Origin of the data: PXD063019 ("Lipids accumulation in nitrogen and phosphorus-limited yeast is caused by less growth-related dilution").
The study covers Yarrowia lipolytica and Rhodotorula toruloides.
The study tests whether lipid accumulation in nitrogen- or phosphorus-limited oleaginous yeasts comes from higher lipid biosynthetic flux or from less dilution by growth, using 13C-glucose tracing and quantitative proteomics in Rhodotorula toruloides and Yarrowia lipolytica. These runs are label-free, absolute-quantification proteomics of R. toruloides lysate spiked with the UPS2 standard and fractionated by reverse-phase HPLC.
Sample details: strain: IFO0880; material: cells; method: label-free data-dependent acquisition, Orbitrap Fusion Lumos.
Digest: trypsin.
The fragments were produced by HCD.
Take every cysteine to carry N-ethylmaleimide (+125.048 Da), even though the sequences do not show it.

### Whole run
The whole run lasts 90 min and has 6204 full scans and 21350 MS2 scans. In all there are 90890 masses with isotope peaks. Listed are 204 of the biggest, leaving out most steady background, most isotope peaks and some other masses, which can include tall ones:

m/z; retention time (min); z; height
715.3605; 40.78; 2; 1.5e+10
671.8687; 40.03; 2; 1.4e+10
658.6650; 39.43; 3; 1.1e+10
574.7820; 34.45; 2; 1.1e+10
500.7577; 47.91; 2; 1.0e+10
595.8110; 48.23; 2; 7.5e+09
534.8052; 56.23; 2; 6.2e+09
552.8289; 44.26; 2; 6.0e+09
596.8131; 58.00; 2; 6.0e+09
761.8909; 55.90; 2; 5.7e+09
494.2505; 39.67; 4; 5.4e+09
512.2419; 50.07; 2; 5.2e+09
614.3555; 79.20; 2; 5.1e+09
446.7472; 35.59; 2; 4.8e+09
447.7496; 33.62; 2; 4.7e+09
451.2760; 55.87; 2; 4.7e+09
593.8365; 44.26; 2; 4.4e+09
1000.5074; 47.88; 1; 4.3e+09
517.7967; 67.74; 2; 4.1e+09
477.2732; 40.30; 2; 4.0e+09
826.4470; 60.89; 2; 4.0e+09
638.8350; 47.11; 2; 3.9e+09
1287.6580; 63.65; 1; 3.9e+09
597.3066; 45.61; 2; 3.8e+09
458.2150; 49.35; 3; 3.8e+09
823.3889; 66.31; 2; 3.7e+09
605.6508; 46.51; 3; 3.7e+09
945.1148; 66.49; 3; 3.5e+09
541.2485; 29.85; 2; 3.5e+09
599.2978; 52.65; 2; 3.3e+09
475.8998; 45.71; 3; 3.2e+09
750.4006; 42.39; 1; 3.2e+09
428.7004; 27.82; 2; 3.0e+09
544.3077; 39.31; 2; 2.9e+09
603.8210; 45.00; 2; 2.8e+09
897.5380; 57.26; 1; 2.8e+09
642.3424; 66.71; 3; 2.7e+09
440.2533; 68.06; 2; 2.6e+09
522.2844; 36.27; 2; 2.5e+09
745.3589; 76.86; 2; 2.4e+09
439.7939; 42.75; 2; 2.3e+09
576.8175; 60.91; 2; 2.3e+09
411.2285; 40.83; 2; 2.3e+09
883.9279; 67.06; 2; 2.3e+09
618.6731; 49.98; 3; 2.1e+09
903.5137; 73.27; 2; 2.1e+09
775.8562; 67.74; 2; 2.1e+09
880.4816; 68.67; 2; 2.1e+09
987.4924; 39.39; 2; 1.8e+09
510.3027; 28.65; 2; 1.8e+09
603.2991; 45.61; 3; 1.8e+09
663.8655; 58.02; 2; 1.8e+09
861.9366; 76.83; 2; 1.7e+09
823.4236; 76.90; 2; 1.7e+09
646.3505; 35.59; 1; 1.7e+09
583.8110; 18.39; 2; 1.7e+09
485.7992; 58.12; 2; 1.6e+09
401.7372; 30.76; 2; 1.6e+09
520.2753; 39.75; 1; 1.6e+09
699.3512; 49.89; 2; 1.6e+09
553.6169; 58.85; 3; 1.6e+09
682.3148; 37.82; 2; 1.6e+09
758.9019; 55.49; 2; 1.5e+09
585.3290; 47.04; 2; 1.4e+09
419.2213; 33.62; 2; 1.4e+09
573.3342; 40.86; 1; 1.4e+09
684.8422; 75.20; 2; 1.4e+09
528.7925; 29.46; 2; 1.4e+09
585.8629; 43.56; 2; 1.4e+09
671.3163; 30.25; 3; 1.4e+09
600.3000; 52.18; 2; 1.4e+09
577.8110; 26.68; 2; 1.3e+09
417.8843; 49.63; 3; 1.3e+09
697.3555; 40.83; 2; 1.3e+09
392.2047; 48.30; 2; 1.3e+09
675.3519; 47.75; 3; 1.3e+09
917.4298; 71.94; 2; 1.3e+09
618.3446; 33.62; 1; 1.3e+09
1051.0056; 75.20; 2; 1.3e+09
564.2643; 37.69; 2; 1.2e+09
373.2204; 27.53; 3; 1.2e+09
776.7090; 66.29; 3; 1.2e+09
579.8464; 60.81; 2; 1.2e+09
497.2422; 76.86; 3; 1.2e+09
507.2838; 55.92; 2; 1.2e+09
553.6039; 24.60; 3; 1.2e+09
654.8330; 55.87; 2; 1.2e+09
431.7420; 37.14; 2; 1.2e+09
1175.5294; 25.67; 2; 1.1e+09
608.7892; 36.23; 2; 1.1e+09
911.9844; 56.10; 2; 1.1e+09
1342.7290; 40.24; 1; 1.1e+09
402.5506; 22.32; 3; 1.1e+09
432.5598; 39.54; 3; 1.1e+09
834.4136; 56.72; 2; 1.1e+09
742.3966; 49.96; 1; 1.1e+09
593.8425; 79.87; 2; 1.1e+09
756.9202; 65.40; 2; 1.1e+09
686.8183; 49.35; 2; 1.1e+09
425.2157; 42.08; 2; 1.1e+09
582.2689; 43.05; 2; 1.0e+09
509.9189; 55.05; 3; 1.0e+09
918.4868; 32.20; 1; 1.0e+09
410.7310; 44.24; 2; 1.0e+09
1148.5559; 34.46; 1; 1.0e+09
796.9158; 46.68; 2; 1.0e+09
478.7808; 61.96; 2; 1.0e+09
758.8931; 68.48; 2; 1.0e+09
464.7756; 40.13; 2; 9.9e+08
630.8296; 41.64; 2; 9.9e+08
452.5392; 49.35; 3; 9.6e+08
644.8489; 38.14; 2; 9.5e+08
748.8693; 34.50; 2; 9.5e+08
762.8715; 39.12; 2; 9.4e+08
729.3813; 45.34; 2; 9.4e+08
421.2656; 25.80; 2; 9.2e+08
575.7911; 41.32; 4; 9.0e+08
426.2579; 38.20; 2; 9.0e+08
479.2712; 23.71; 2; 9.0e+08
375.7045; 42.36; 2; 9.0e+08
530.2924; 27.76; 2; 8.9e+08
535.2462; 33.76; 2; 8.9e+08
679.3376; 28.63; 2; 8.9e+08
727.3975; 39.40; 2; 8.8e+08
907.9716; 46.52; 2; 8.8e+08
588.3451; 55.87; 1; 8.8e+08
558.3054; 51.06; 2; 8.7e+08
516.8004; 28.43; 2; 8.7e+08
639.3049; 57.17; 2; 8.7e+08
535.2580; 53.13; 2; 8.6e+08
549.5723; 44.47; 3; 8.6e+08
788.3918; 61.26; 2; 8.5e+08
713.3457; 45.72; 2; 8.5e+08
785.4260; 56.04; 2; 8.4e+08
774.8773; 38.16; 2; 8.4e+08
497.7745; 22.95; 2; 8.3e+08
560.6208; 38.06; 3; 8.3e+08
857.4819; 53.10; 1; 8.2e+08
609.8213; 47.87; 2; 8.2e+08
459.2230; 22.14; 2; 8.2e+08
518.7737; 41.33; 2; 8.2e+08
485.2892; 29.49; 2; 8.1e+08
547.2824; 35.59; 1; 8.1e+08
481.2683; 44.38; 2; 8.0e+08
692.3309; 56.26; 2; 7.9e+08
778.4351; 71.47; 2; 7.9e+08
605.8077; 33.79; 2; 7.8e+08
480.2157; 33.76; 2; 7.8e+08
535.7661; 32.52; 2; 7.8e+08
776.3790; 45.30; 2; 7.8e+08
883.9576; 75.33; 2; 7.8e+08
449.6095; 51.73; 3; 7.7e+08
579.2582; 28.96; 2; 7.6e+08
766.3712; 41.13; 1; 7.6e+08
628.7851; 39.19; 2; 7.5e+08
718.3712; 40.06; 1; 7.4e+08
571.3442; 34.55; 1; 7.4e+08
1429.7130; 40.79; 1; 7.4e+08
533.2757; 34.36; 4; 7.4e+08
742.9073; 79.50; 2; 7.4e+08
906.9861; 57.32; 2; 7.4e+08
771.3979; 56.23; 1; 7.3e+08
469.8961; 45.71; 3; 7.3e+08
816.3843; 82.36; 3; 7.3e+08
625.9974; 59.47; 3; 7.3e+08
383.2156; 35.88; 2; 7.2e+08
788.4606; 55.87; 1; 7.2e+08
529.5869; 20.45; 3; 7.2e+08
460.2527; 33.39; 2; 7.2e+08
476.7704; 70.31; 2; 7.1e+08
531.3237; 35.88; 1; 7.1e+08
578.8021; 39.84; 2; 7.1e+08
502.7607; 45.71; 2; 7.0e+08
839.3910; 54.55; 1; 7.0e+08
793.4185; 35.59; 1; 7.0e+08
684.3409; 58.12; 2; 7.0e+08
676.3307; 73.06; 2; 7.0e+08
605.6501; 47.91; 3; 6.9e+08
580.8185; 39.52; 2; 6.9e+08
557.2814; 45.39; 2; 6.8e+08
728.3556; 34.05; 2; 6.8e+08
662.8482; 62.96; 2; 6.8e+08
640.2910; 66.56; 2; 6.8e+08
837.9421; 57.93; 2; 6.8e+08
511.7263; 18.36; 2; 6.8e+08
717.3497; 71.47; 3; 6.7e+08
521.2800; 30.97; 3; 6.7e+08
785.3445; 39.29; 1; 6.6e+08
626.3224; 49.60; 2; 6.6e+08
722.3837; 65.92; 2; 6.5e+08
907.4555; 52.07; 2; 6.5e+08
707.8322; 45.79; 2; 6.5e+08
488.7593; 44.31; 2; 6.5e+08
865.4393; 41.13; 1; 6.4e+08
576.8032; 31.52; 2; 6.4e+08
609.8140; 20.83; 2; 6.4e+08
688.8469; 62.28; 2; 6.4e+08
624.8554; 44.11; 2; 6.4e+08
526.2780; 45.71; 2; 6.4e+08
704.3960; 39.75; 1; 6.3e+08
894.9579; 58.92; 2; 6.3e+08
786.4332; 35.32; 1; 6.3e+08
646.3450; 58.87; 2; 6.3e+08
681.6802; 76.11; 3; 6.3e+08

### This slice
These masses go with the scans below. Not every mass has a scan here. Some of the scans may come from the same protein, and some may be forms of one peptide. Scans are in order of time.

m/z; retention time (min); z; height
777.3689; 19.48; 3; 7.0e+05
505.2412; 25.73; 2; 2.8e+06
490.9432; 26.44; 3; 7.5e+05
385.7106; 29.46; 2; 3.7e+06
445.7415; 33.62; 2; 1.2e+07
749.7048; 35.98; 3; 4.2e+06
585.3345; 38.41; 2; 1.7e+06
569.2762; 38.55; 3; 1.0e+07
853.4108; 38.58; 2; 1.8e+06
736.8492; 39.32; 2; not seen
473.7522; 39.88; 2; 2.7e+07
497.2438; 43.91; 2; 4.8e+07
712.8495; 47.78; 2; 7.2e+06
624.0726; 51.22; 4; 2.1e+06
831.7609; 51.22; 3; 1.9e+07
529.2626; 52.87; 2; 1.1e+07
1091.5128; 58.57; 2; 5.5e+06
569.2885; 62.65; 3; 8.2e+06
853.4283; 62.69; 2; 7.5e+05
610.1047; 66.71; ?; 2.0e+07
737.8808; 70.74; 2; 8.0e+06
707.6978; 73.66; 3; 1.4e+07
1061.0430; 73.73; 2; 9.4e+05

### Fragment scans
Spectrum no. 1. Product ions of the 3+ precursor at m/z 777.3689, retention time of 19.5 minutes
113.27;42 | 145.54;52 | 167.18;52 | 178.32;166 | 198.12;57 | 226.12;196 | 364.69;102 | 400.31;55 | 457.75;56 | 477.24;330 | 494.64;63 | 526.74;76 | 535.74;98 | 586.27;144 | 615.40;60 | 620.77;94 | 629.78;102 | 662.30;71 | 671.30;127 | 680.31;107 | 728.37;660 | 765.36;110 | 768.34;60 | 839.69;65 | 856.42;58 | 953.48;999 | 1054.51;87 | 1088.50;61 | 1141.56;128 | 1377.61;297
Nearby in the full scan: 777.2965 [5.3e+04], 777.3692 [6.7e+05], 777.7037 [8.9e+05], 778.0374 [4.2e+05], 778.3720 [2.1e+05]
Annotated peaks: 728.37 y7; 364.69 y7++; 856.42 y8; 953.48 y9; 477.24 y9++; 1054.51 y10; 1141.56 y11; 1088.50 b11; 1377.61 b14; 535.74 b11-H2O++; 586.27 b12-H2O++; 629.78 b13-H2O++; 680.31 b14-H2O++; 198.12 internal PQ-CO; 226.12 internal PQ
Proposed peptide: SSNRPSPSSSTTSTPQPGSSPQR
Confidence in the match: 90%
Source protein: BY PROTMAP: gi|472584852|gb|EMS22427.1| guanine nucleotide exchange factor Vps9 [Rhodosporidium toruloides NP11] (FGENESH: predicted gene_18.45, A0A0K3CRA5)

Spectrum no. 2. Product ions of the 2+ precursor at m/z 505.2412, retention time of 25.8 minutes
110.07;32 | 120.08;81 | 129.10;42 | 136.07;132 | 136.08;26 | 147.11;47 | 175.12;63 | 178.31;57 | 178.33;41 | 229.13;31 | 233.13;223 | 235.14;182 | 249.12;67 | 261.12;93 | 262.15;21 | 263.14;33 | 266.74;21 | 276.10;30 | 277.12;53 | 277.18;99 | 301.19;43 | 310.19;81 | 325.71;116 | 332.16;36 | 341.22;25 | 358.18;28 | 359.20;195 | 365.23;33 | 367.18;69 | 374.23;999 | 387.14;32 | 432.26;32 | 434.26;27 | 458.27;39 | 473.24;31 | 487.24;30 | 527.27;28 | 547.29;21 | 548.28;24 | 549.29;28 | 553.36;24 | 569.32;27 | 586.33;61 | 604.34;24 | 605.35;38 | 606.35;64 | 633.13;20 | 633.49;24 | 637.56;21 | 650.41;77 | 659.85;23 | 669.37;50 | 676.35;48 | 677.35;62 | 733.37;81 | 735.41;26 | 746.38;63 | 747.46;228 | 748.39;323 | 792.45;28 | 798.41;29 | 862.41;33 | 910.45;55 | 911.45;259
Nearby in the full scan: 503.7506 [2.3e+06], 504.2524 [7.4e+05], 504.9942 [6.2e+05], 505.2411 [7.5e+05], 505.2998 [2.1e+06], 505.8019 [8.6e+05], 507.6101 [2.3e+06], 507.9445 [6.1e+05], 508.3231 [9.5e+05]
Annotated peaks: 175.12 y1; 262.15 y2; 359.20 y3; 458.27 y4; 586.33 y5; 733.37 y6; 367.18 y6++; 862.41 y7; 277.12 b2; 569.32 y5-NH3; 669.37 y6-CH4SO; 358.18 y6-H2O++; 798.41 y7-CH4SO; 249.12 a2; 473.24 precursor-CH4SO++; 120.08 imm. F
Proposed peptide: FEM[+15.9949]QVPSR
Confidence in the match: 99%
Source protein: BY PROTMAP: gi|647397055|emb|CDR39823.1| RHTO0S04e10198g1_1 [Rhodosporidium toruloides] (FGENESH: predicted gene_1.416, A0A0K3C7T5)

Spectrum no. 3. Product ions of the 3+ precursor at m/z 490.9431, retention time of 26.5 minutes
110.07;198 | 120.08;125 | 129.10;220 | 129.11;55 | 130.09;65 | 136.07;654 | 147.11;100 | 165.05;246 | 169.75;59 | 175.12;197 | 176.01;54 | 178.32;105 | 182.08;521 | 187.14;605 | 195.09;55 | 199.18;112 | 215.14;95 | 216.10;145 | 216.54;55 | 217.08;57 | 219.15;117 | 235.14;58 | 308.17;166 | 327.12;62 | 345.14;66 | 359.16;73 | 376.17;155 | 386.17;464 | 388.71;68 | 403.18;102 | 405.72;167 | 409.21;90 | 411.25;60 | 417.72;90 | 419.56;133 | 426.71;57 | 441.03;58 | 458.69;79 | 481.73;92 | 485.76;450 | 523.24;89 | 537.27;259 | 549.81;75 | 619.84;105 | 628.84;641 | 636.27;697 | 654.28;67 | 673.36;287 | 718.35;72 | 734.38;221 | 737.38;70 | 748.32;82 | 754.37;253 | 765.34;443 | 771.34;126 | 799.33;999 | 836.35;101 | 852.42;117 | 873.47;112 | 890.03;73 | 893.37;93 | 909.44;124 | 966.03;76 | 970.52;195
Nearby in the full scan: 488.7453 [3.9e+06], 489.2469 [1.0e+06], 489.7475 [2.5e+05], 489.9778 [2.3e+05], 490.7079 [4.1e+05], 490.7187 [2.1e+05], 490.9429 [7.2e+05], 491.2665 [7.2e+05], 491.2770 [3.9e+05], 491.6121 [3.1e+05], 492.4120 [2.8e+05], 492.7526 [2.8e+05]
Annotated peaks: 175.12 y1; 411.25 y3; 388.71 y6++; 873.47 y7; 970.52 y8; 485.76 y8++; 549.81 y9++; 628.84 y11++; 215.14 b2; 619.84 y11-H2O++; 187.14 a2; 110.07 imm. H
Proposed peptide: TLGTKPPHIDHVR
Confidence in the match: 99%
Source protein: BY PROTMAP: gi|647397055|emb|CDR39823.1| RHTO0S04e10198g1_1 [Rhodosporidium toruloides] (FGENESH: predicted gene_1.416, A0A0K3C7T5)

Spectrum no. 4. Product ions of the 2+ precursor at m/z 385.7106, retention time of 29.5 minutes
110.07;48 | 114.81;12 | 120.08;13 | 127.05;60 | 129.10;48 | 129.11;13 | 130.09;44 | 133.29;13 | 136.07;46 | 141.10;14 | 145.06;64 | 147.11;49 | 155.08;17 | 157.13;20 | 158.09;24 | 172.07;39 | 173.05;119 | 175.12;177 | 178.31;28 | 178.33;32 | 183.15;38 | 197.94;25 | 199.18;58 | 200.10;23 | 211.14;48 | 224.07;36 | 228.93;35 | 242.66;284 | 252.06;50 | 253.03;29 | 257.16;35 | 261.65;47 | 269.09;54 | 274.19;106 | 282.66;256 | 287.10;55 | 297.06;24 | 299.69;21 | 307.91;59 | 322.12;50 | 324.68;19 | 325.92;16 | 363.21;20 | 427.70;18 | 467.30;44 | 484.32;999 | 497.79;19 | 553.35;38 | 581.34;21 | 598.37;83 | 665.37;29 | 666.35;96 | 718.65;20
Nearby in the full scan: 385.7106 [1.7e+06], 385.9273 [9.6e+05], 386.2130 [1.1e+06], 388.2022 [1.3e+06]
Annotated peaks: 175.12 y1; 274.19 y2; 484.32 y4; 242.66 y4++; 598.37 y5; 299.69 y5++; 173.05 b2; 287.10 b3; 158.09 y1-NH3; 257.16 y2-NH3; 467.30 y4-NH3; 581.34 y5-NH3; 269.09 b3-H2O; 145.06 a2; 172.07 internal GN; 183.15 internal PL-CO; 211.14 internal PL; 129.11 imm. R
Proposed peptide: DGNPLVR
Confidence in the match: 85%
Source protein: Actin-like protein ARP6 (FGENESH: predicted gene_10.339, A0A0K3CR07)

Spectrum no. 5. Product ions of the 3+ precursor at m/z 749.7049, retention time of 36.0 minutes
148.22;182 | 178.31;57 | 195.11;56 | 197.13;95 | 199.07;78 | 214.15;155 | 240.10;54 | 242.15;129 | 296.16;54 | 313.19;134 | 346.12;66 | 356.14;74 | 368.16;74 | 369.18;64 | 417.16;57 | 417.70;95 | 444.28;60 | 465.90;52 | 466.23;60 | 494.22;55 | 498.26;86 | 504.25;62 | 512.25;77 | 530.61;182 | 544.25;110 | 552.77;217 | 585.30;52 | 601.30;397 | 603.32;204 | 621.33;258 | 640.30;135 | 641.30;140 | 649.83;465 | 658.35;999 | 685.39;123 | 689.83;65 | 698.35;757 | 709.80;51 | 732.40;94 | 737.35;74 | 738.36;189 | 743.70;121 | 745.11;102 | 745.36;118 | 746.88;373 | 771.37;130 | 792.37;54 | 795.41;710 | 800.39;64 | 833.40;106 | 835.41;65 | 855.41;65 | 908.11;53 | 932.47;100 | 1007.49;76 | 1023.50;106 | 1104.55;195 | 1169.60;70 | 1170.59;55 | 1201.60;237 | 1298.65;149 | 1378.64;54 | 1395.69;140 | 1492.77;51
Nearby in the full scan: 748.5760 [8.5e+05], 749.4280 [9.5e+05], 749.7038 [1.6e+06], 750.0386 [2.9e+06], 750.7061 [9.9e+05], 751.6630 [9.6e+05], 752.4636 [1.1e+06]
Annotated peaks: 658.35 y6; 1007.49 y9; 504.25 y9++; 1104.55 y10; 552.77 y10++; 1201.60 y11; 601.30 y11++; 1298.65 y12; 649.83 y12++; 1395.69 y13; 698.35 y13++; 1492.77 y14; 746.88 y14++; 795.41 y15++; 242.15 b2; 313.19 b3; 689.83 y13-NH3++; 738.36 y14-NH3++; 296.16 b3-NH3; 640.30 b6-H2O; 737.35 b7-H2O; 214.15 a2; 743.70 precursor-H2O+++; 195.11 internal PP; 346.12 internal SEE; 356.14 internal EEP; 417.16 internal ASEE; 544.25 internal PPPHD; 641.30 internal PPPPHD
Proposed peptide: QLASEEPPPPPPPHDPPTTSR
Confidence in the match: 99%
Source protein: BY PROTMAP: gi|472584852|gb|EMS22427.1| guanine nucleotide exchange factor Vps9 [Rhodosporidium toruloides NP11] (FGENESH: predicted gene_18.45, A0A0K3CRA5)
Probably mixed in: QQQLGEPPRQEPTQPEEPAHDPYAPR (4+), giving 603.32 y5; 855.41 y7; 1023.50 y9; 1378.64 y12

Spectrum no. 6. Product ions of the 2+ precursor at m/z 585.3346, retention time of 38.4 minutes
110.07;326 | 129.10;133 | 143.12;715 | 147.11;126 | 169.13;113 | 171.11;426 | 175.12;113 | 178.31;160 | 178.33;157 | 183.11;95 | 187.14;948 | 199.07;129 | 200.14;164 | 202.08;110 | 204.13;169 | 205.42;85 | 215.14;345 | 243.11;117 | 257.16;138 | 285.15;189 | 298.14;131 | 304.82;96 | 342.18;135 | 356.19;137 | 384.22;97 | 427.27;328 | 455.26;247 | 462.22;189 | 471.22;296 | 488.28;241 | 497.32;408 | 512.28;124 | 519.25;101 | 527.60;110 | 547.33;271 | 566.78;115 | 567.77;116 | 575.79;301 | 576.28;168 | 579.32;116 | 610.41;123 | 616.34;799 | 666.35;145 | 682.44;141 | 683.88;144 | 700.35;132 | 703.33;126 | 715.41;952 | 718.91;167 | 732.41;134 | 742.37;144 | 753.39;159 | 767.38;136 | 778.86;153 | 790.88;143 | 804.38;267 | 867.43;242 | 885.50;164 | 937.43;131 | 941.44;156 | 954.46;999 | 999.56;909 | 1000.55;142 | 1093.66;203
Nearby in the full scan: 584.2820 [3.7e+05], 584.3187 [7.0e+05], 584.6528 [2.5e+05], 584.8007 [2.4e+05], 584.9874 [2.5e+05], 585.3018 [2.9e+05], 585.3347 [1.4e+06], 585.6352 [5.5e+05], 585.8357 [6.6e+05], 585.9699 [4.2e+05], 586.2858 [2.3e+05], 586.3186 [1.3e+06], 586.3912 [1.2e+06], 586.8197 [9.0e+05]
Annotated peaks: 147.11 y1; 204.13 y2; 488.28 y6; 616.34 y8; 715.41 y9; 885.50 y11; 999.56 y13; 171.11 b2; 285.15 b4; 342.18 b5; 455.26 b6; 129.10 y1-H2O; 143.12 a2; 200.14 a3; 257.16 a4; 427.27 a6; 243.11 internal GAGG
Proposed peptide: AVGGGIVGAGGAVGK
Confidence in the match: 50%
Other candidates: AVGGGLVGAGGAVGK (50%)
These differ only by I and L, which have the same mass.
Source protein: BY PROTMAP: gi|647397055|emb|CDR39823.1| RHTO0S04e10198g1_1 [Rhodosporidium toruloides] (FGENESH: predicted gene_1.416, A0A0K3C7T5)

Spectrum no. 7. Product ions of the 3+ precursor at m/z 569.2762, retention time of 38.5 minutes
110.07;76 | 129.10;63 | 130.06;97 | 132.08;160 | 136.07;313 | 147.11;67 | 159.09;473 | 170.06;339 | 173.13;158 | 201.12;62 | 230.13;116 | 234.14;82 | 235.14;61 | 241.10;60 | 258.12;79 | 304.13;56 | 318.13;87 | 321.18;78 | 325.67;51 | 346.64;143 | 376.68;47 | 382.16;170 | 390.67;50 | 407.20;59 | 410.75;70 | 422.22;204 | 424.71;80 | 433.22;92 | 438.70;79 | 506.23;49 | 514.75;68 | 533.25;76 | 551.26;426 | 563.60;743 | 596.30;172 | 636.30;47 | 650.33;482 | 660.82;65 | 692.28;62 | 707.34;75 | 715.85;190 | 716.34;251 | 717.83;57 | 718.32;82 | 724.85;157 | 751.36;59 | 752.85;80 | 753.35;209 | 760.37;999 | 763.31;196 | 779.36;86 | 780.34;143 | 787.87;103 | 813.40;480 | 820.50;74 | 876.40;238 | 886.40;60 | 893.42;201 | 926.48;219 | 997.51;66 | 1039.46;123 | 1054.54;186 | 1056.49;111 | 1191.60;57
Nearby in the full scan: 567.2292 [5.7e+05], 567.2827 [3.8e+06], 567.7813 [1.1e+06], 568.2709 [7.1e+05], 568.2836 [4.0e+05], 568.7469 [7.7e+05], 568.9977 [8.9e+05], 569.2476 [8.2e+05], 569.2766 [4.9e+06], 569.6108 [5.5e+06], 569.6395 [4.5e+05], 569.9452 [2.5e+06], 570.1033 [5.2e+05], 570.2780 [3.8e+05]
Annotated peaks: 147.11 y1; 234.14 y2; 321.18 y3; 422.22 y4; 551.26 y5; 650.33 y6; 325.67 y6++; 813.40 y7; 407.20 y7++; 926.48 y8; 997.51 y9; 1054.54 y10; 1191.60 y11; 596.30 y11++; 660.82 y12++; 724.85 y13++; 760.37 y14++; 258.12 b2; 780.34 b7; 390.67 b7++; 893.42 b8; 1056.49 b9; 129.10 y1-H2O; 533.25 y5-H2O; 715.85 y13-H2O++; 716.34 y13-NH3++; 751.36 y14-H2O++; 318.13 b5-NH3++; 692.28 b6-NH3; 346.64 b6-NH3++; 763.31 b7-NH3; 382.16 b7-NH3++; 876.40 b8-NH3; 438.70 b8-NH3++; 1039.46 b9-NH3; 230.13 a2; 563.60 precursor-NH3+++; 110.07 imm. H; 136.07 imm. Y; 159.09 imm. W
Proposed peptide: WAQEHGALYVETSSK
Confidence in the match: 99%
Source protein: BY PROTMAP: gi|472586251|gb|EMS23779.1| Ras-related protein Rab-4B [Rhodosporidium toruloides NP11] gi|647397663|emb|CDR40890.1| RHTO0S05e08394g1_1 [Rhodosporidium toruloides] (FGENESH: predicted gene_12.204, A0A0K3CMH9)

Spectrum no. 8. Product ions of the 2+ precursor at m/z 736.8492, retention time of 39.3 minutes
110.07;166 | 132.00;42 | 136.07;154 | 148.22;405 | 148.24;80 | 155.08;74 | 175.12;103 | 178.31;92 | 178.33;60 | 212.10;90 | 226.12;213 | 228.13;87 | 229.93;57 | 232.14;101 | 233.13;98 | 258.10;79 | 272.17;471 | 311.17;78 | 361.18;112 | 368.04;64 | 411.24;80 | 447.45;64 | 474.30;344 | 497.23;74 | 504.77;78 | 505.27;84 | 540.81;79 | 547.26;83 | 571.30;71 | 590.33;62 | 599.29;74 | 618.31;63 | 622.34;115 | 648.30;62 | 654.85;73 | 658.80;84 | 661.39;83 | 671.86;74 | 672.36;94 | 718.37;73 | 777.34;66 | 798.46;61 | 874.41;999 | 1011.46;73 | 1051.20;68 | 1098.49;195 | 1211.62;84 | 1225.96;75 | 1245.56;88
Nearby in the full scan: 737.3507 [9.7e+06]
Annotated peaks: 175.12 y1; 232.14 y2; 361.18 y3; 547.26 y5; 874.41 y8; 1011.46 y9; 1098.49 y10; 1245.56 y11; 658.80 y12++; 228.13 b3; 599.29 b6; 497.23 y9-H2O++; 571.30 a6; 110.07 imm. H
Proposed peptide: GVAFSHPMVGEEGR
Confidence in the match: 99%
Source protein: DDB1- and CUL4-associated factor 13 (FGENESH: predicted gene_6.358, A0A0K3CGC4)

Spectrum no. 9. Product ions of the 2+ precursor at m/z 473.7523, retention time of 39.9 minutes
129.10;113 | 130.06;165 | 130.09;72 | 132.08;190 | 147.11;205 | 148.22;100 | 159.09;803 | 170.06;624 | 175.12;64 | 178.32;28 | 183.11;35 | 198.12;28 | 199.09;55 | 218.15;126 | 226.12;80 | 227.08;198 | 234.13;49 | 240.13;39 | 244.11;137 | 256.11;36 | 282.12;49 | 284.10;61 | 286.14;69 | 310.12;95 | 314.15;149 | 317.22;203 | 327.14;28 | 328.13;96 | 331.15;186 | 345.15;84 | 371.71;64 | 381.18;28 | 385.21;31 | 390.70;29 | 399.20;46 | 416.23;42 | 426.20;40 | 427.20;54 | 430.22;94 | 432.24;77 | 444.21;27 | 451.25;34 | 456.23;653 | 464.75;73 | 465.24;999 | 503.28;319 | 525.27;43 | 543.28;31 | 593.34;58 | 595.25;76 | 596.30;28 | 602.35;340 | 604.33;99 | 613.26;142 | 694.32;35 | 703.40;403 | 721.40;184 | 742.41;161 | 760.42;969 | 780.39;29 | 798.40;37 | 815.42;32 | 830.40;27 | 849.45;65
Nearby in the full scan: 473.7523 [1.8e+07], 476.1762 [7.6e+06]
Annotated peaks: 147.11 y1; 218.15 y2; 317.22 y3; 432.24 y4; 503.28 y5; 602.35 y6; 703.40 y7; 760.42 y8; 244.11 b2; 345.15 b3; 129.10 y1-H2O; 130.09 y1-NH3; 742.41 y8-H2O; 371.71 y8-H2O++; 327.14 b3-H2O; 464.75 precursor-H2O++; 465.24 precursor-NH3++; 286.14 internal VAD; 385.21 internal VADV; 159.09 imm. W
Proposed peptide: WGTVADVAK
Confidence in the match: 99%
Source protein: DDB1- and CUL4-associated factor 13 (FGENESH: predicted gene_6.358, A0A0K3CGC4)

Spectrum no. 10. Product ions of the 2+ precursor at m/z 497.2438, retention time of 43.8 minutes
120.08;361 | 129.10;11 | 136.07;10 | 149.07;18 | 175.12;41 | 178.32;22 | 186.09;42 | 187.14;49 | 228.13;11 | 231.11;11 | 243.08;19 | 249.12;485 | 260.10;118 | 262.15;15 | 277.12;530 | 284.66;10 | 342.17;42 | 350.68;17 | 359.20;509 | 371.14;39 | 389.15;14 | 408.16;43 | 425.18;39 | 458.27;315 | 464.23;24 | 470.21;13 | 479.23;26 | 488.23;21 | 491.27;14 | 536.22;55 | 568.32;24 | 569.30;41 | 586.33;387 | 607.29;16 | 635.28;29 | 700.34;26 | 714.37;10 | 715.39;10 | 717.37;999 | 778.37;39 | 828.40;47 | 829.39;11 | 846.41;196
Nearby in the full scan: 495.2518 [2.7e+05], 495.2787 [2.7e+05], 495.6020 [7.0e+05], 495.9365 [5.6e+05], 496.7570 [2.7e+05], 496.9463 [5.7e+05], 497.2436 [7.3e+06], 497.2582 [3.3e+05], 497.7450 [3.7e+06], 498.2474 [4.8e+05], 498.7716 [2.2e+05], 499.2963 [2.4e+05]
Relative to scan 2, this peptide measures about 15.99 Da lighter. Shared peaks include scan 2's b2, y1, y2, y3, y4 and y5. Shifted by that mass: that scan's y6 to 717.37, y7 to 846.41.
Annotated peaks: 175.12 y1; 262.15 y2; 359.20 y3; 458.27 y4; 586.33 y5; 717.37 y6; 846.41 y7; 277.12 b2; 408.16 b3; 536.22 b4; 635.28 b5; 342.17 y3-NH3; 568.32 y5-H2O; 569.30 y5-NH3; 284.66 y5-H2O++; 700.34 y6-NH3; 350.68 y6-NH3++; 828.40 y7-H2O; 829.39 y7-NH3; 249.12 a2; 228.13 internal QV; 260.10 internal MQ; 371.14 internal EMQ-H2O; 389.15 internal EMQ; 120.08 imm. F
Proposed peptide: FEMQVPSR
Confidence in the match: 99%
Source protein: BY PROTMAP: gi|647397055|emb|CDR39823.1| RHTO0S04e10198g1_1 [Rhodosporidium toruloides] (FGENESH: predicted gene_1.416, A0A0K3C7T5)

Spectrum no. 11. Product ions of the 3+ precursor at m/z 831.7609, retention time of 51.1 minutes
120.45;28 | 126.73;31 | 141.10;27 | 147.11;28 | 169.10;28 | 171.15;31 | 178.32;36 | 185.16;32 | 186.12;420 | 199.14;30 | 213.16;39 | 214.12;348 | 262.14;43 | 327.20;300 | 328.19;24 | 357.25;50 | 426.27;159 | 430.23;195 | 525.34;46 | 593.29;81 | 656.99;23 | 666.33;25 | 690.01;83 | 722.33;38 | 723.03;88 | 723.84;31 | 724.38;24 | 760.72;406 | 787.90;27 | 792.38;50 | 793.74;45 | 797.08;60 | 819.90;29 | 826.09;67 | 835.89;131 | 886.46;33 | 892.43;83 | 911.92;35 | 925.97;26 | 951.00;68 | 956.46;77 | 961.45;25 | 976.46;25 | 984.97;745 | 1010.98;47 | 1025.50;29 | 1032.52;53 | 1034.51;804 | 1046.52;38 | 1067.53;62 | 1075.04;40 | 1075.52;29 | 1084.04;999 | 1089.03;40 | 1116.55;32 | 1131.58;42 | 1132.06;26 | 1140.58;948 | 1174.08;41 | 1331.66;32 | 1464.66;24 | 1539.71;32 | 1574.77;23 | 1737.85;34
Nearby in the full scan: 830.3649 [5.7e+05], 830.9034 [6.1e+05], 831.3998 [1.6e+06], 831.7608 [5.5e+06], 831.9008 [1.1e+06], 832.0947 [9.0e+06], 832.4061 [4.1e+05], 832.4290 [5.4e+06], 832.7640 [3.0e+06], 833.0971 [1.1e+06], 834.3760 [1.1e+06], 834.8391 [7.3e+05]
Annotated peaks: 147.11 y1; 262.14 y2; 430.23 y4; 593.29 y5; 722.33 y6; 1046.52 y9; 1331.66 y11; 666.33 y11++; 723.84 y12++; 792.38 y13++; 835.89 y14++; 892.43 y15++; 956.46 y16++; 984.97 y17++; 1034.51 y18++; 1084.04 y19++; 723.03 y19+++; 1140.58 y20++; 760.72 y20+++; 793.74 y21+++; 214.12 b2; 327.20 b3; 426.27 b4; 525.34 b5; 724.38 b13++; 951.00 b17++; 1032.52 b18++; 1174.08 b21++; 976.46 y17-NH3++; 1025.50 y18-H2O++; 1075.04 y19-H2O++; 1075.52 y19-NH3++; 1131.58 y20-H2O++; 1132.06 y20-NH3++; 186.12 a2; 826.09 precursor-NH3+++; 141.10 internal PA-CO; 169.10 internal PA; 171.15 internal VV-CO; 185.16 internal VI-CO; 199.14 internal VV; 213.16 internal VI
Proposed peptide: NVIVVGQLSHDREPQVEYPADK
Confidence in the match: 99%
Source protein: BY PROTMAP: gi|472587676|gb|EMS25172.1| acetoacetate-CoA synthase [Rhodosporidium toruloides NP11] gi|647398732|emb|CDR42925.1| RHTO0S07e05556g1_1 [Rhodosporidium toruloides] (FGENESH: predicted gene_7.163, A0A0K3CH44)

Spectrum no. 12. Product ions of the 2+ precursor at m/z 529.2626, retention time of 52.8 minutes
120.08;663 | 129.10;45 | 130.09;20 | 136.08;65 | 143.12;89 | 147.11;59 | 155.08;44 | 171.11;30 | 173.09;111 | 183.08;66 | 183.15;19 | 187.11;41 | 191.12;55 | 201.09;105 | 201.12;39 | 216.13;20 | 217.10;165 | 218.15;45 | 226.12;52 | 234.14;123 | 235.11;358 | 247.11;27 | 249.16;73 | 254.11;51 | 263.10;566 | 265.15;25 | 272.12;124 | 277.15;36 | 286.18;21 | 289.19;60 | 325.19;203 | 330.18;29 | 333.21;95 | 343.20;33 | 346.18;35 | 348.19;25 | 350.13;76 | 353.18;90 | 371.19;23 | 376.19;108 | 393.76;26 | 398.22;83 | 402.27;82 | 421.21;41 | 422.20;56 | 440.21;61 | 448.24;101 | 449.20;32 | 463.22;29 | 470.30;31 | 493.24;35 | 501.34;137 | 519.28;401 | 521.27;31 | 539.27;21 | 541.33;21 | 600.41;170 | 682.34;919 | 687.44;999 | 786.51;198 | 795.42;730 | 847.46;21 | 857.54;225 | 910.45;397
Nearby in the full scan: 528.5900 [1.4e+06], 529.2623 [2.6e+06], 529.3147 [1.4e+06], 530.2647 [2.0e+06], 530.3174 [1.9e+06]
Annotated peaks: 147.11 y1; 234.14 y2; 333.21 y3; 448.24 y4; 519.28 y5; 682.34 y6; 795.42 y7; 398.22 y7++; 910.45 y8; 263.10 b2; 376.19 b3; 129.10 y1-H2O; 130.09 y1-NH3; 216.13 y2-H2O; 235.11 a2; 348.19 a3; 187.11 internal VS; 249.16 internal IY-CO; 277.15 internal IY; 350.13 internal YAD; 449.20 internal YADV; 463.22 internal DIYA; 120.08 imm. F; 136.08 imm. Y
Proposed peptide: FDIYADVSK
Confidence in the match: 99%
Source protein: FGENESH: predicted gene_6.393 protein (FGENESH: predicted gene_6.393, A0A0K3CGF0)
Probably mixed in: EAAVSVVLAAK (2+), giving 201.09 b2; 218.15 y2; 272.12 b3; 289.19 y3; 371.19 b4; 402.27 y4; 501.34 y5; 600.41 y6; 687.44 y7; 786.51 y8; 857.54 y9

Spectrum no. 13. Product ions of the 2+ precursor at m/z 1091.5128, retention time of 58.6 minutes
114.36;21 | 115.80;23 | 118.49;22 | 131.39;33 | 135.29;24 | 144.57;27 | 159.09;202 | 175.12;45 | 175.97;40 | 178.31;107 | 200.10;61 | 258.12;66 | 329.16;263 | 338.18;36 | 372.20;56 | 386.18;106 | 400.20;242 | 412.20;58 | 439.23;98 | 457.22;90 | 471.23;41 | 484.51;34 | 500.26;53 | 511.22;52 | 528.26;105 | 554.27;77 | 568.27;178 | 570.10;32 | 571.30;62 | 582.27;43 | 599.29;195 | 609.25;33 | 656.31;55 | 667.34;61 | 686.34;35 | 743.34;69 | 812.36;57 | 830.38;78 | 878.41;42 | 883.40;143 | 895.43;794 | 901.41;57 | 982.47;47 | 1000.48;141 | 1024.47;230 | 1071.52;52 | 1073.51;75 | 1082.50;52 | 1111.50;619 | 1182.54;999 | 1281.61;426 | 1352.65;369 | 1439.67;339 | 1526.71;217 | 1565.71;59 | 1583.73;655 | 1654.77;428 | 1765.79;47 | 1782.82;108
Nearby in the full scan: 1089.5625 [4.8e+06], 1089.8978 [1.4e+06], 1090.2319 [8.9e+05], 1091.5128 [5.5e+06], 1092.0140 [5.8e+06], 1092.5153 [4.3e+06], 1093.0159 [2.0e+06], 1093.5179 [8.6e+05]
Annotated peaks: 175.12 y1; 338.18 y2; 439.23 y3; 568.27 y4; 667.34 y5; 895.43 y7; 1024.47 y8; 1111.50 y9; 1182.54 y10; 1281.61 y11; 1352.65 y12; 1439.67 y13; 1526.71 y14; 1583.73 y15; 1654.77 y16; 1782.82 y17; 329.16 b3; 400.20 b4; 528.26 b5; 599.29 b6; 656.31 b7; 743.34 b8; 830.38 b9; 901.41 b10; 1000.48 b11; 1071.52 b12; 878.41 y7-NH3; 1565.71 y15-H2O; 1765.79 y17-NH3; 511.22 b5-NH3; 582.27 b6-NH3; 812.36 b9-H2O; 883.40 b10-H2O; 982.47 b11-H2O; 500.26 a5; 571.30 a6; 1082.50 precursor-H2O++; 200.10 internal AQ; 258.12 internal AW; 386.18 internal WAQ; 457.22 internal AWAQ; 159.09 imm. W
Proposed peptide: AAWAQAGSSAVASEPMVETYR
Confidence in the match: 99%
Source protein: Actin-like protein ARP6 (FGENESH: predicted gene_10.339, A0A0K3CR07)

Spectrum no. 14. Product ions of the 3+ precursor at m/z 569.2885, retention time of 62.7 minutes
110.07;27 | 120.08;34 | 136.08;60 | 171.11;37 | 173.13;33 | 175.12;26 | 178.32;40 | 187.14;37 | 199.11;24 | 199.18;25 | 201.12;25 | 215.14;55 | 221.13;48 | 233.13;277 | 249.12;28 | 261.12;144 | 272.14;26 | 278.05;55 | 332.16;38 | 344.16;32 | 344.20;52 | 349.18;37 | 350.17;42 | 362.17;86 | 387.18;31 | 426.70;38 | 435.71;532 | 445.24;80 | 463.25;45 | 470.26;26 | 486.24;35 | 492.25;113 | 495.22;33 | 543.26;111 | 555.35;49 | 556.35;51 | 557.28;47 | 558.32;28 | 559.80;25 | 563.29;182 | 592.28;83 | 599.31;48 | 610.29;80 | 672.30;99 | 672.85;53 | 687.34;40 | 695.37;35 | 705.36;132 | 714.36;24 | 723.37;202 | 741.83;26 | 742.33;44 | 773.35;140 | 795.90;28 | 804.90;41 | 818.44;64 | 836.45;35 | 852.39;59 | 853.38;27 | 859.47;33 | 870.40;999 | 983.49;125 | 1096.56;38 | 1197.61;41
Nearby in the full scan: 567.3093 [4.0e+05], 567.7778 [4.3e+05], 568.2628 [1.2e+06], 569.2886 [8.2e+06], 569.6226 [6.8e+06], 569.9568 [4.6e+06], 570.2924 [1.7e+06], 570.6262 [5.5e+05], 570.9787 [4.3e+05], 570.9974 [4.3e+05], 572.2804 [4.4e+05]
Annotated peaks: 175.12 y1; 349.18 y3; 486.24 y4; 543.26 y5; 272.14 y5++; 672.30 y6; 773.35 y7; 387.18 y7++; 870.40 y8; 435.71 y8++; 983.49 y9; 492.25 y9++; 1197.61 y11; 599.31 y11++; 672.85 y12++; 804.90 y14++; 261.12 b2; 362.17 b3; 610.29 b5; 723.37 b6; 836.45 b7; 852.39 y8-H2O; 853.38 y8-NH3; 426.70 y8-H2O++; 714.36 y13-H2O++; 795.90 y14-H2O++; 344.16 b3-H2O; 592.28 b5-H2O; 705.36 b6-H2O; 818.44 b7-H2O; 233.13 a2; 695.37 a6; 563.29 precursor-H2O+++; 171.11 internal PT-CO; 187.14 internal TL-CO; 199.11 internal PT; 215.14 internal TL; 221.13 internal TF-CO; 249.12 internal TF; 332.16 internal TFT-H2O; 350.17 internal TFT; 463.25 internal TFTL; 110.07 imm. H; 120.08 imm. F; 136.08 imm. Y
Proposed peptide: PYTFTLLPTEGHSSR
Confidence in the match: 99%
Source protein: BY PROTMAP: gi|647397055|emb|CDR39823.1| RHTO0S04e10198g1_1 [Rhodosporidium toruloides] (FGENESH: predicted gene_1.416, A0A0K3C7T5)

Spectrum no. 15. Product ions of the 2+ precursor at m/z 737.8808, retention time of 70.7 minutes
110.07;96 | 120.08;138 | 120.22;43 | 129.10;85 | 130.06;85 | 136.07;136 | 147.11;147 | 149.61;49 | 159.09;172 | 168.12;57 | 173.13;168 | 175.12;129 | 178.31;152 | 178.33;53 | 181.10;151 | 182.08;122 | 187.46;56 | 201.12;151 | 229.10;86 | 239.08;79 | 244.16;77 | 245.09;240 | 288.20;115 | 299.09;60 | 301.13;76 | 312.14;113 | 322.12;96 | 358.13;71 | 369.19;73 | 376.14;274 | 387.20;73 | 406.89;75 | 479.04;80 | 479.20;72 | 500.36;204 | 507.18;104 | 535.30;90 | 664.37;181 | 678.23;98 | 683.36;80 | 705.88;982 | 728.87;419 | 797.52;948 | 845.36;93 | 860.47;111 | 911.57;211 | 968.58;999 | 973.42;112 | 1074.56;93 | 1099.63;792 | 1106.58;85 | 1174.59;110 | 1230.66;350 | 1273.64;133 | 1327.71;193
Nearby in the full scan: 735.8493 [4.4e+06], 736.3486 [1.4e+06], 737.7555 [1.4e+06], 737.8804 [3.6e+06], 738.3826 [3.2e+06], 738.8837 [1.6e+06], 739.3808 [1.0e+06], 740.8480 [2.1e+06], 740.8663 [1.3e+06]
Annotated peaks: 175.12 y1; 288.20 y2; 500.36 y4; 797.52 y7; 911.57 y8; 968.58 y9; 1099.63 y10; 1230.66 y11; 1327.71 y12; 664.37 y12++; 245.09 b2; 376.14 b3; 507.18 b4; 678.23 b6; 181.10 b2-CH4SO; 312.14 b3-CH4SO; 358.13 b3-H2O; 705.88 precursor-CH4SO++; 728.87 precursor-H2O++; 173.13 internal TV-CO; 201.12 internal TV; 229.10 internal PM
Proposed peptide: M[+15.9949]PMMGNPTVLVLR
Confidence in the match: 99%
Source protein: T-complex protein 1 subunit eta (FGENESH: predicted gene_1.52, A0A0K3CAL2)

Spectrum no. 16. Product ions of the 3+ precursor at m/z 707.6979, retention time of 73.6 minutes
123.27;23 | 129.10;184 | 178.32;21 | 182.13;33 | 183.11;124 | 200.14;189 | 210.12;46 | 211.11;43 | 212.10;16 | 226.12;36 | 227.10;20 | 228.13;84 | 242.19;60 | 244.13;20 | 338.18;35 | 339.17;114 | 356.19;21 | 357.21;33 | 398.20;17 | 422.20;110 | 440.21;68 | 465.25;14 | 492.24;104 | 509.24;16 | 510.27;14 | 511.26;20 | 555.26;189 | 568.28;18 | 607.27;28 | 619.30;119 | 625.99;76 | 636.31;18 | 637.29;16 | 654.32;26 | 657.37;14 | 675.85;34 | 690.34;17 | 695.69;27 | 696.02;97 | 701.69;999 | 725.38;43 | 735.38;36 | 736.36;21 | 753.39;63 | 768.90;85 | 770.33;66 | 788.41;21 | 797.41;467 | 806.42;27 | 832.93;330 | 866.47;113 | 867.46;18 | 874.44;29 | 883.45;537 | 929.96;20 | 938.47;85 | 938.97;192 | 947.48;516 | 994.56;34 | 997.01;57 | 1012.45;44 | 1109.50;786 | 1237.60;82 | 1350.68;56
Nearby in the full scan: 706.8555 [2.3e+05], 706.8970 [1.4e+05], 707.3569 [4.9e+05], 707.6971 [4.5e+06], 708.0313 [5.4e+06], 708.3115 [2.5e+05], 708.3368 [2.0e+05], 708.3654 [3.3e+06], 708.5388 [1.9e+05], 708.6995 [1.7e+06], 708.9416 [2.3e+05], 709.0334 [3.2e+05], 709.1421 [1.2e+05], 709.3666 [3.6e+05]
Annotated peaks: 492.24 y3; 607.27 y4; 770.33 y5; 1012.45 y7; 1109.50 y8; 555.26 y8++; 1237.60 y9; 619.30 y9++; 1350.68 y10; 675.85 y10++; 725.38 y11++; 768.90 y12++; 797.41 y13++; 832.93 y14++; 883.45 y15++; 947.48 y16++; 997.01 y17++; 228.13 b2; 356.19 b3; 788.41 y13-H2O++; 874.44 y15-H2O++; 938.47 y16-H2O++; 938.97 y16-NH3++; 210.12 b2-H2O; 211.11 b2-NH3; 338.18 b3-H2O; 339.17 b3-NH3; 440.21 b4-NH3; 510.27 b5-H2O; 568.28 b6-NH3; 654.32 b7-H2O; 753.39 b8-H2O; 866.47 b9-H2O; 867.46 b9-NH3; 994.56 b10-H2O; 806.42 b15-H2O++; 200.14 a2; 701.69 precursor-H2O+++; 226.12 internal GSV-H2O; 227.10 internal PE; 242.19 internal LK; 244.13 internal GSV; 357.21 internal GSVL
Proposed peptide: QVQTAGSVLKPELYDWMR
Confidence in the match: 99%
Source protein: BY PROTMAP: gi|472587676|gb|EMS25172.1| acetoacetate-CoA synthase [Rhodosporidium toruloides NP11] gi|647398732|emb|CDR42925.1| RHTO0S07e05556g1_1 [Rhodosporidium toruloides] (FGENESH: predicted gene_7.163, A0A0K3CH44)

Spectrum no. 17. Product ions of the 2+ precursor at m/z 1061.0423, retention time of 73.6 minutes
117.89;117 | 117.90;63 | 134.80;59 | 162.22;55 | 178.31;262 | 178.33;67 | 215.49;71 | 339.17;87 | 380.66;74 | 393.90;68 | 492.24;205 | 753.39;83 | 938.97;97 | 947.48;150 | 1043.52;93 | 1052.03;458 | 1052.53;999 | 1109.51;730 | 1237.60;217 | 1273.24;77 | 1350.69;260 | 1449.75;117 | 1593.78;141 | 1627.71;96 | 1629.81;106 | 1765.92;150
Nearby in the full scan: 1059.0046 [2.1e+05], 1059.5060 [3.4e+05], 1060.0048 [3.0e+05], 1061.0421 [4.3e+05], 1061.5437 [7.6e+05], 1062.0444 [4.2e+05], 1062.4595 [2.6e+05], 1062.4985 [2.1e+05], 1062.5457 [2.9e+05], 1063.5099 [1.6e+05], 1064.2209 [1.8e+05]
Same neutral mass as scan 16, in a different charge state and at about the same time. Recurring here: that scan's y3, y8, y9, y10 and y16++.
Annotated peaks: 492.24 y3; 1109.51 y8; 1237.60 y9; 1350.69 y10; 1449.75 y11; 947.48 y16++; 938.97 y16-NH3++; 339.17 b3-NH3; 753.39 b8-H2O; 1052.03 precursor-H2O++; 1052.53 precursor-NH3++
Proposed peptide: QVQTAGSVLKPELYDWMR
Confidence in the match: 90%
Source protein: BY PROTMAP: gi|472587676|gb|EMS25172.1| acetoacetate-CoA synthase [Rhodosporidium toruloides NP11] gi|647398732|emb|CDR42925.1| RHTO0S07e05556g1_1 [Rhodosporidium toruloides] (FGENESH: predicted gene_7.163, A0A0K3CH44)

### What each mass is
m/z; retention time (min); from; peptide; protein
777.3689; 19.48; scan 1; SSNRPSPSSSTTSTPQPGSSPQR; BY PROTMAP: gi|472584852|gb|EMS22427.1| guanine nucleotide exchange factor Vps9 [Rhodosporidium toruloides NP11] (A0A0K3CRA5)
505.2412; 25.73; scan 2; FEM[+15.9949]QVPSR; BY PROTMAP: gi|647397055|emb|CDR39823.1| RHTO0S04e10198g1_1 [Rhodosporidium toruloides] (A0A0K3C7T5)
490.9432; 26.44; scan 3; TLGTKPPHIDHVR; BY PROTMAP: gi|647397055|emb|CDR39823.1| RHTO0S04e10198g1_1 [Rhodosporidium toruloides] (A0A0K3C7T5)
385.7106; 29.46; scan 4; DGNPLVR; Actin-like protein ARP6 (A0A0K3CR07)
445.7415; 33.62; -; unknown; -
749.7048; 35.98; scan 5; QLASEEPPPPPPPHDPPTTSR; BY PROTMAP: gi|472584852|gb|EMS22427.1| guanine nucleotide exchange factor Vps9 [Rhodosporidium toruloides NP11] (A0A0K3CRA5)
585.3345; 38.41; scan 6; AVGGGIVGAGGAVGK (I or L uncertain); BY PROTMAP: gi|647397055|emb|CDR39823.1| RHTO0S04e10198g1_1 [Rhodosporidium toruloides] (A0A0K3C7T5)
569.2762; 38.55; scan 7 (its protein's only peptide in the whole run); WAQEHGALYVETSSK; BY PROTMAP: gi|472586251|gb|EMS23779.1| Ras-related protein Rab-4B [Rhodosporidium toruloides NP11] gi|647397663|emb|CDR40890.1| RHTO0S05e08394g1_1 [Rhodosporidium toruloides] (A0A0K3CMH9) (rests on one peptide)
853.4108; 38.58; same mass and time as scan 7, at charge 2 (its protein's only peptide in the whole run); WAQEHGALYVETSSK; BY PROTMAP: gi|472586251|gb|EMS23779.1| Ras-related protein Rab-4B [Rhodosporidium toruloides NP11] gi|647397663|emb|CDR40890.1| RHTO0S05e08394g1_1 [Rhodosporidium toruloides] (A0A0K3CMH9) (rests on one peptide)
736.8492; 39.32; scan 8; GVAFSHPMVGEEGR; DDB1- and CUL4-associated factor 13 (A0A0K3CGC4)
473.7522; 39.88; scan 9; WGTVADVAK; DDB1- and CUL4-associated factor 13 (A0A0K3CGC4)
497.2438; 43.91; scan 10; FEMQVPSR; BY PROTMAP: gi|647397055|emb|CDR39823.1| RHTO0S04e10198g1_1 [Rhodosporidium toruloides] (A0A0K3C7T5)
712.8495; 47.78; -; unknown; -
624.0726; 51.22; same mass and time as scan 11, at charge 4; NVIVVGQLSHDREPQVEYPADK; BY PROTMAP: gi|472587676|gb|EMS25172.1| acetoacetate-CoA synthase [Rhodosporidium toruloides NP11] gi|647398732|emb|CDR42925.1| RHTO0S07e05556g1_1 [Rhodosporidium toruloides] (A0A0K3CH44)
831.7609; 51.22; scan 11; NVIVVGQLSHDREPQVEYPADK; BY PROTMAP: gi|472587676|gb|EMS25172.1| acetoacetate-CoA synthase [Rhodosporidium toruloides NP11] gi|647398732|emb|CDR42925.1| RHTO0S07e05556g1_1 [Rhodosporidium toruloides] (A0A0K3CH44)
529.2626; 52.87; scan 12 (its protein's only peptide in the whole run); FDIYADVSK; FGENESH: predicted gene_6.393 protein (A0A0K3CGF0) (rests on one peptide)
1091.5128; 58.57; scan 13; AAWAQAGSSAVASEPMVETYR; Actin-like protein ARP6 (A0A0K3CR07)
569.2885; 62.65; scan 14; PYTFTLLPTEGHSSR; BY PROTMAP: gi|647397055|emb|CDR39823.1| RHTO0S04e10198g1_1 [Rhodosporidium toruloides] (A0A0K3C7T5)
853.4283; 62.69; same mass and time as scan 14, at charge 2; PYTFTLLPTEGHSSR; BY PROTMAP: gi|647397055|emb|CDR39823.1| RHTO0S04e10198g1_1 [Rhodosporidium toruloides] (A0A0K3C7T5)
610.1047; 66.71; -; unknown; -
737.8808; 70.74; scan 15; M[+15.9949]PMMGNPTVLVLR; T-complex protein 1 subunit eta (A0A0K3CAL2)
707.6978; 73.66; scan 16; QVQTAGSVLKPELYDWMR; BY PROTMAP: gi|472587676|gb|EMS25172.1| acetoacetate-CoA synthase [Rhodosporidium toruloides NP11] gi|647398732|emb|CDR42925.1| RHTO0S07e05556g1_1 [Rhodosporidium toruloides] (A0A0K3CH44)
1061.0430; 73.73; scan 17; QVQTAGSVLKPELYDWMR; BY PROTMAP: gi|472587676|gb|EMS25172.1| acetoacetate-CoA synthase [Rhodosporidium toruloides NP11] gi|647398732|emb|CDR42925.1| RHTO0S07e05556g1_1 [Rhodosporidium toruloides] (A0A0K3CH44)

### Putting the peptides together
- Scans 1 and 5: 2 peptides of BY PROTMAP: gi|472584852|gb|EMS22427.1| guanine nucleotide exchange factor Vps9 [Rhodosporidium toruloides NP11] (FGENESH: predicted gene_18.45, A0A0K3CRA5). These scans cover residues 221-243 and 616-636 of its 866 residues.
- Scans 2, 3, 6, 10 and 14: 4 peptides of BY PROTMAP: gi|647397055|emb|CDR39823.1| RHTO0S04e10198g1_1 [Rhodosporidium toruloides] (FGENESH: predicted gene_1.416, A0A0K3C7T5). These scans cover residues 310-322, 1071-1085, 1163-1170 and 1262-1276 of its 1553 residues.
- Scans 4 and 13: 2 peptides of Actin-like protein ARP6 (FGENESH: predicted gene_10.339, A0A0K3CR07). These scans cover residues 50-70 and 276-282 of its 580 residues.
- Scans 8 and 9: 2 peptides of DDB1- and CUL4-associated factor 13 (FGENESH: predicted gene_6.358, A0A0K3CGC4). These scans cover residues 132-145 and 464-472 of its 532 residues.
- Scans 11, 16 and 17: 2 peptides of BY PROTMAP: gi|472587676|gb|EMS25172.1| acetoacetate-CoA synthase [Rhodosporidium toruloides NP11] gi|647398732|emb|CDR42925.1| RHTO0S07e05556g1_1 [Rhodosporidium toruloides] (FGENESH: predicted gene_7.163, A0A0K3CH44). These scans cover residues 241-262 and 416-433 of its 695 residues.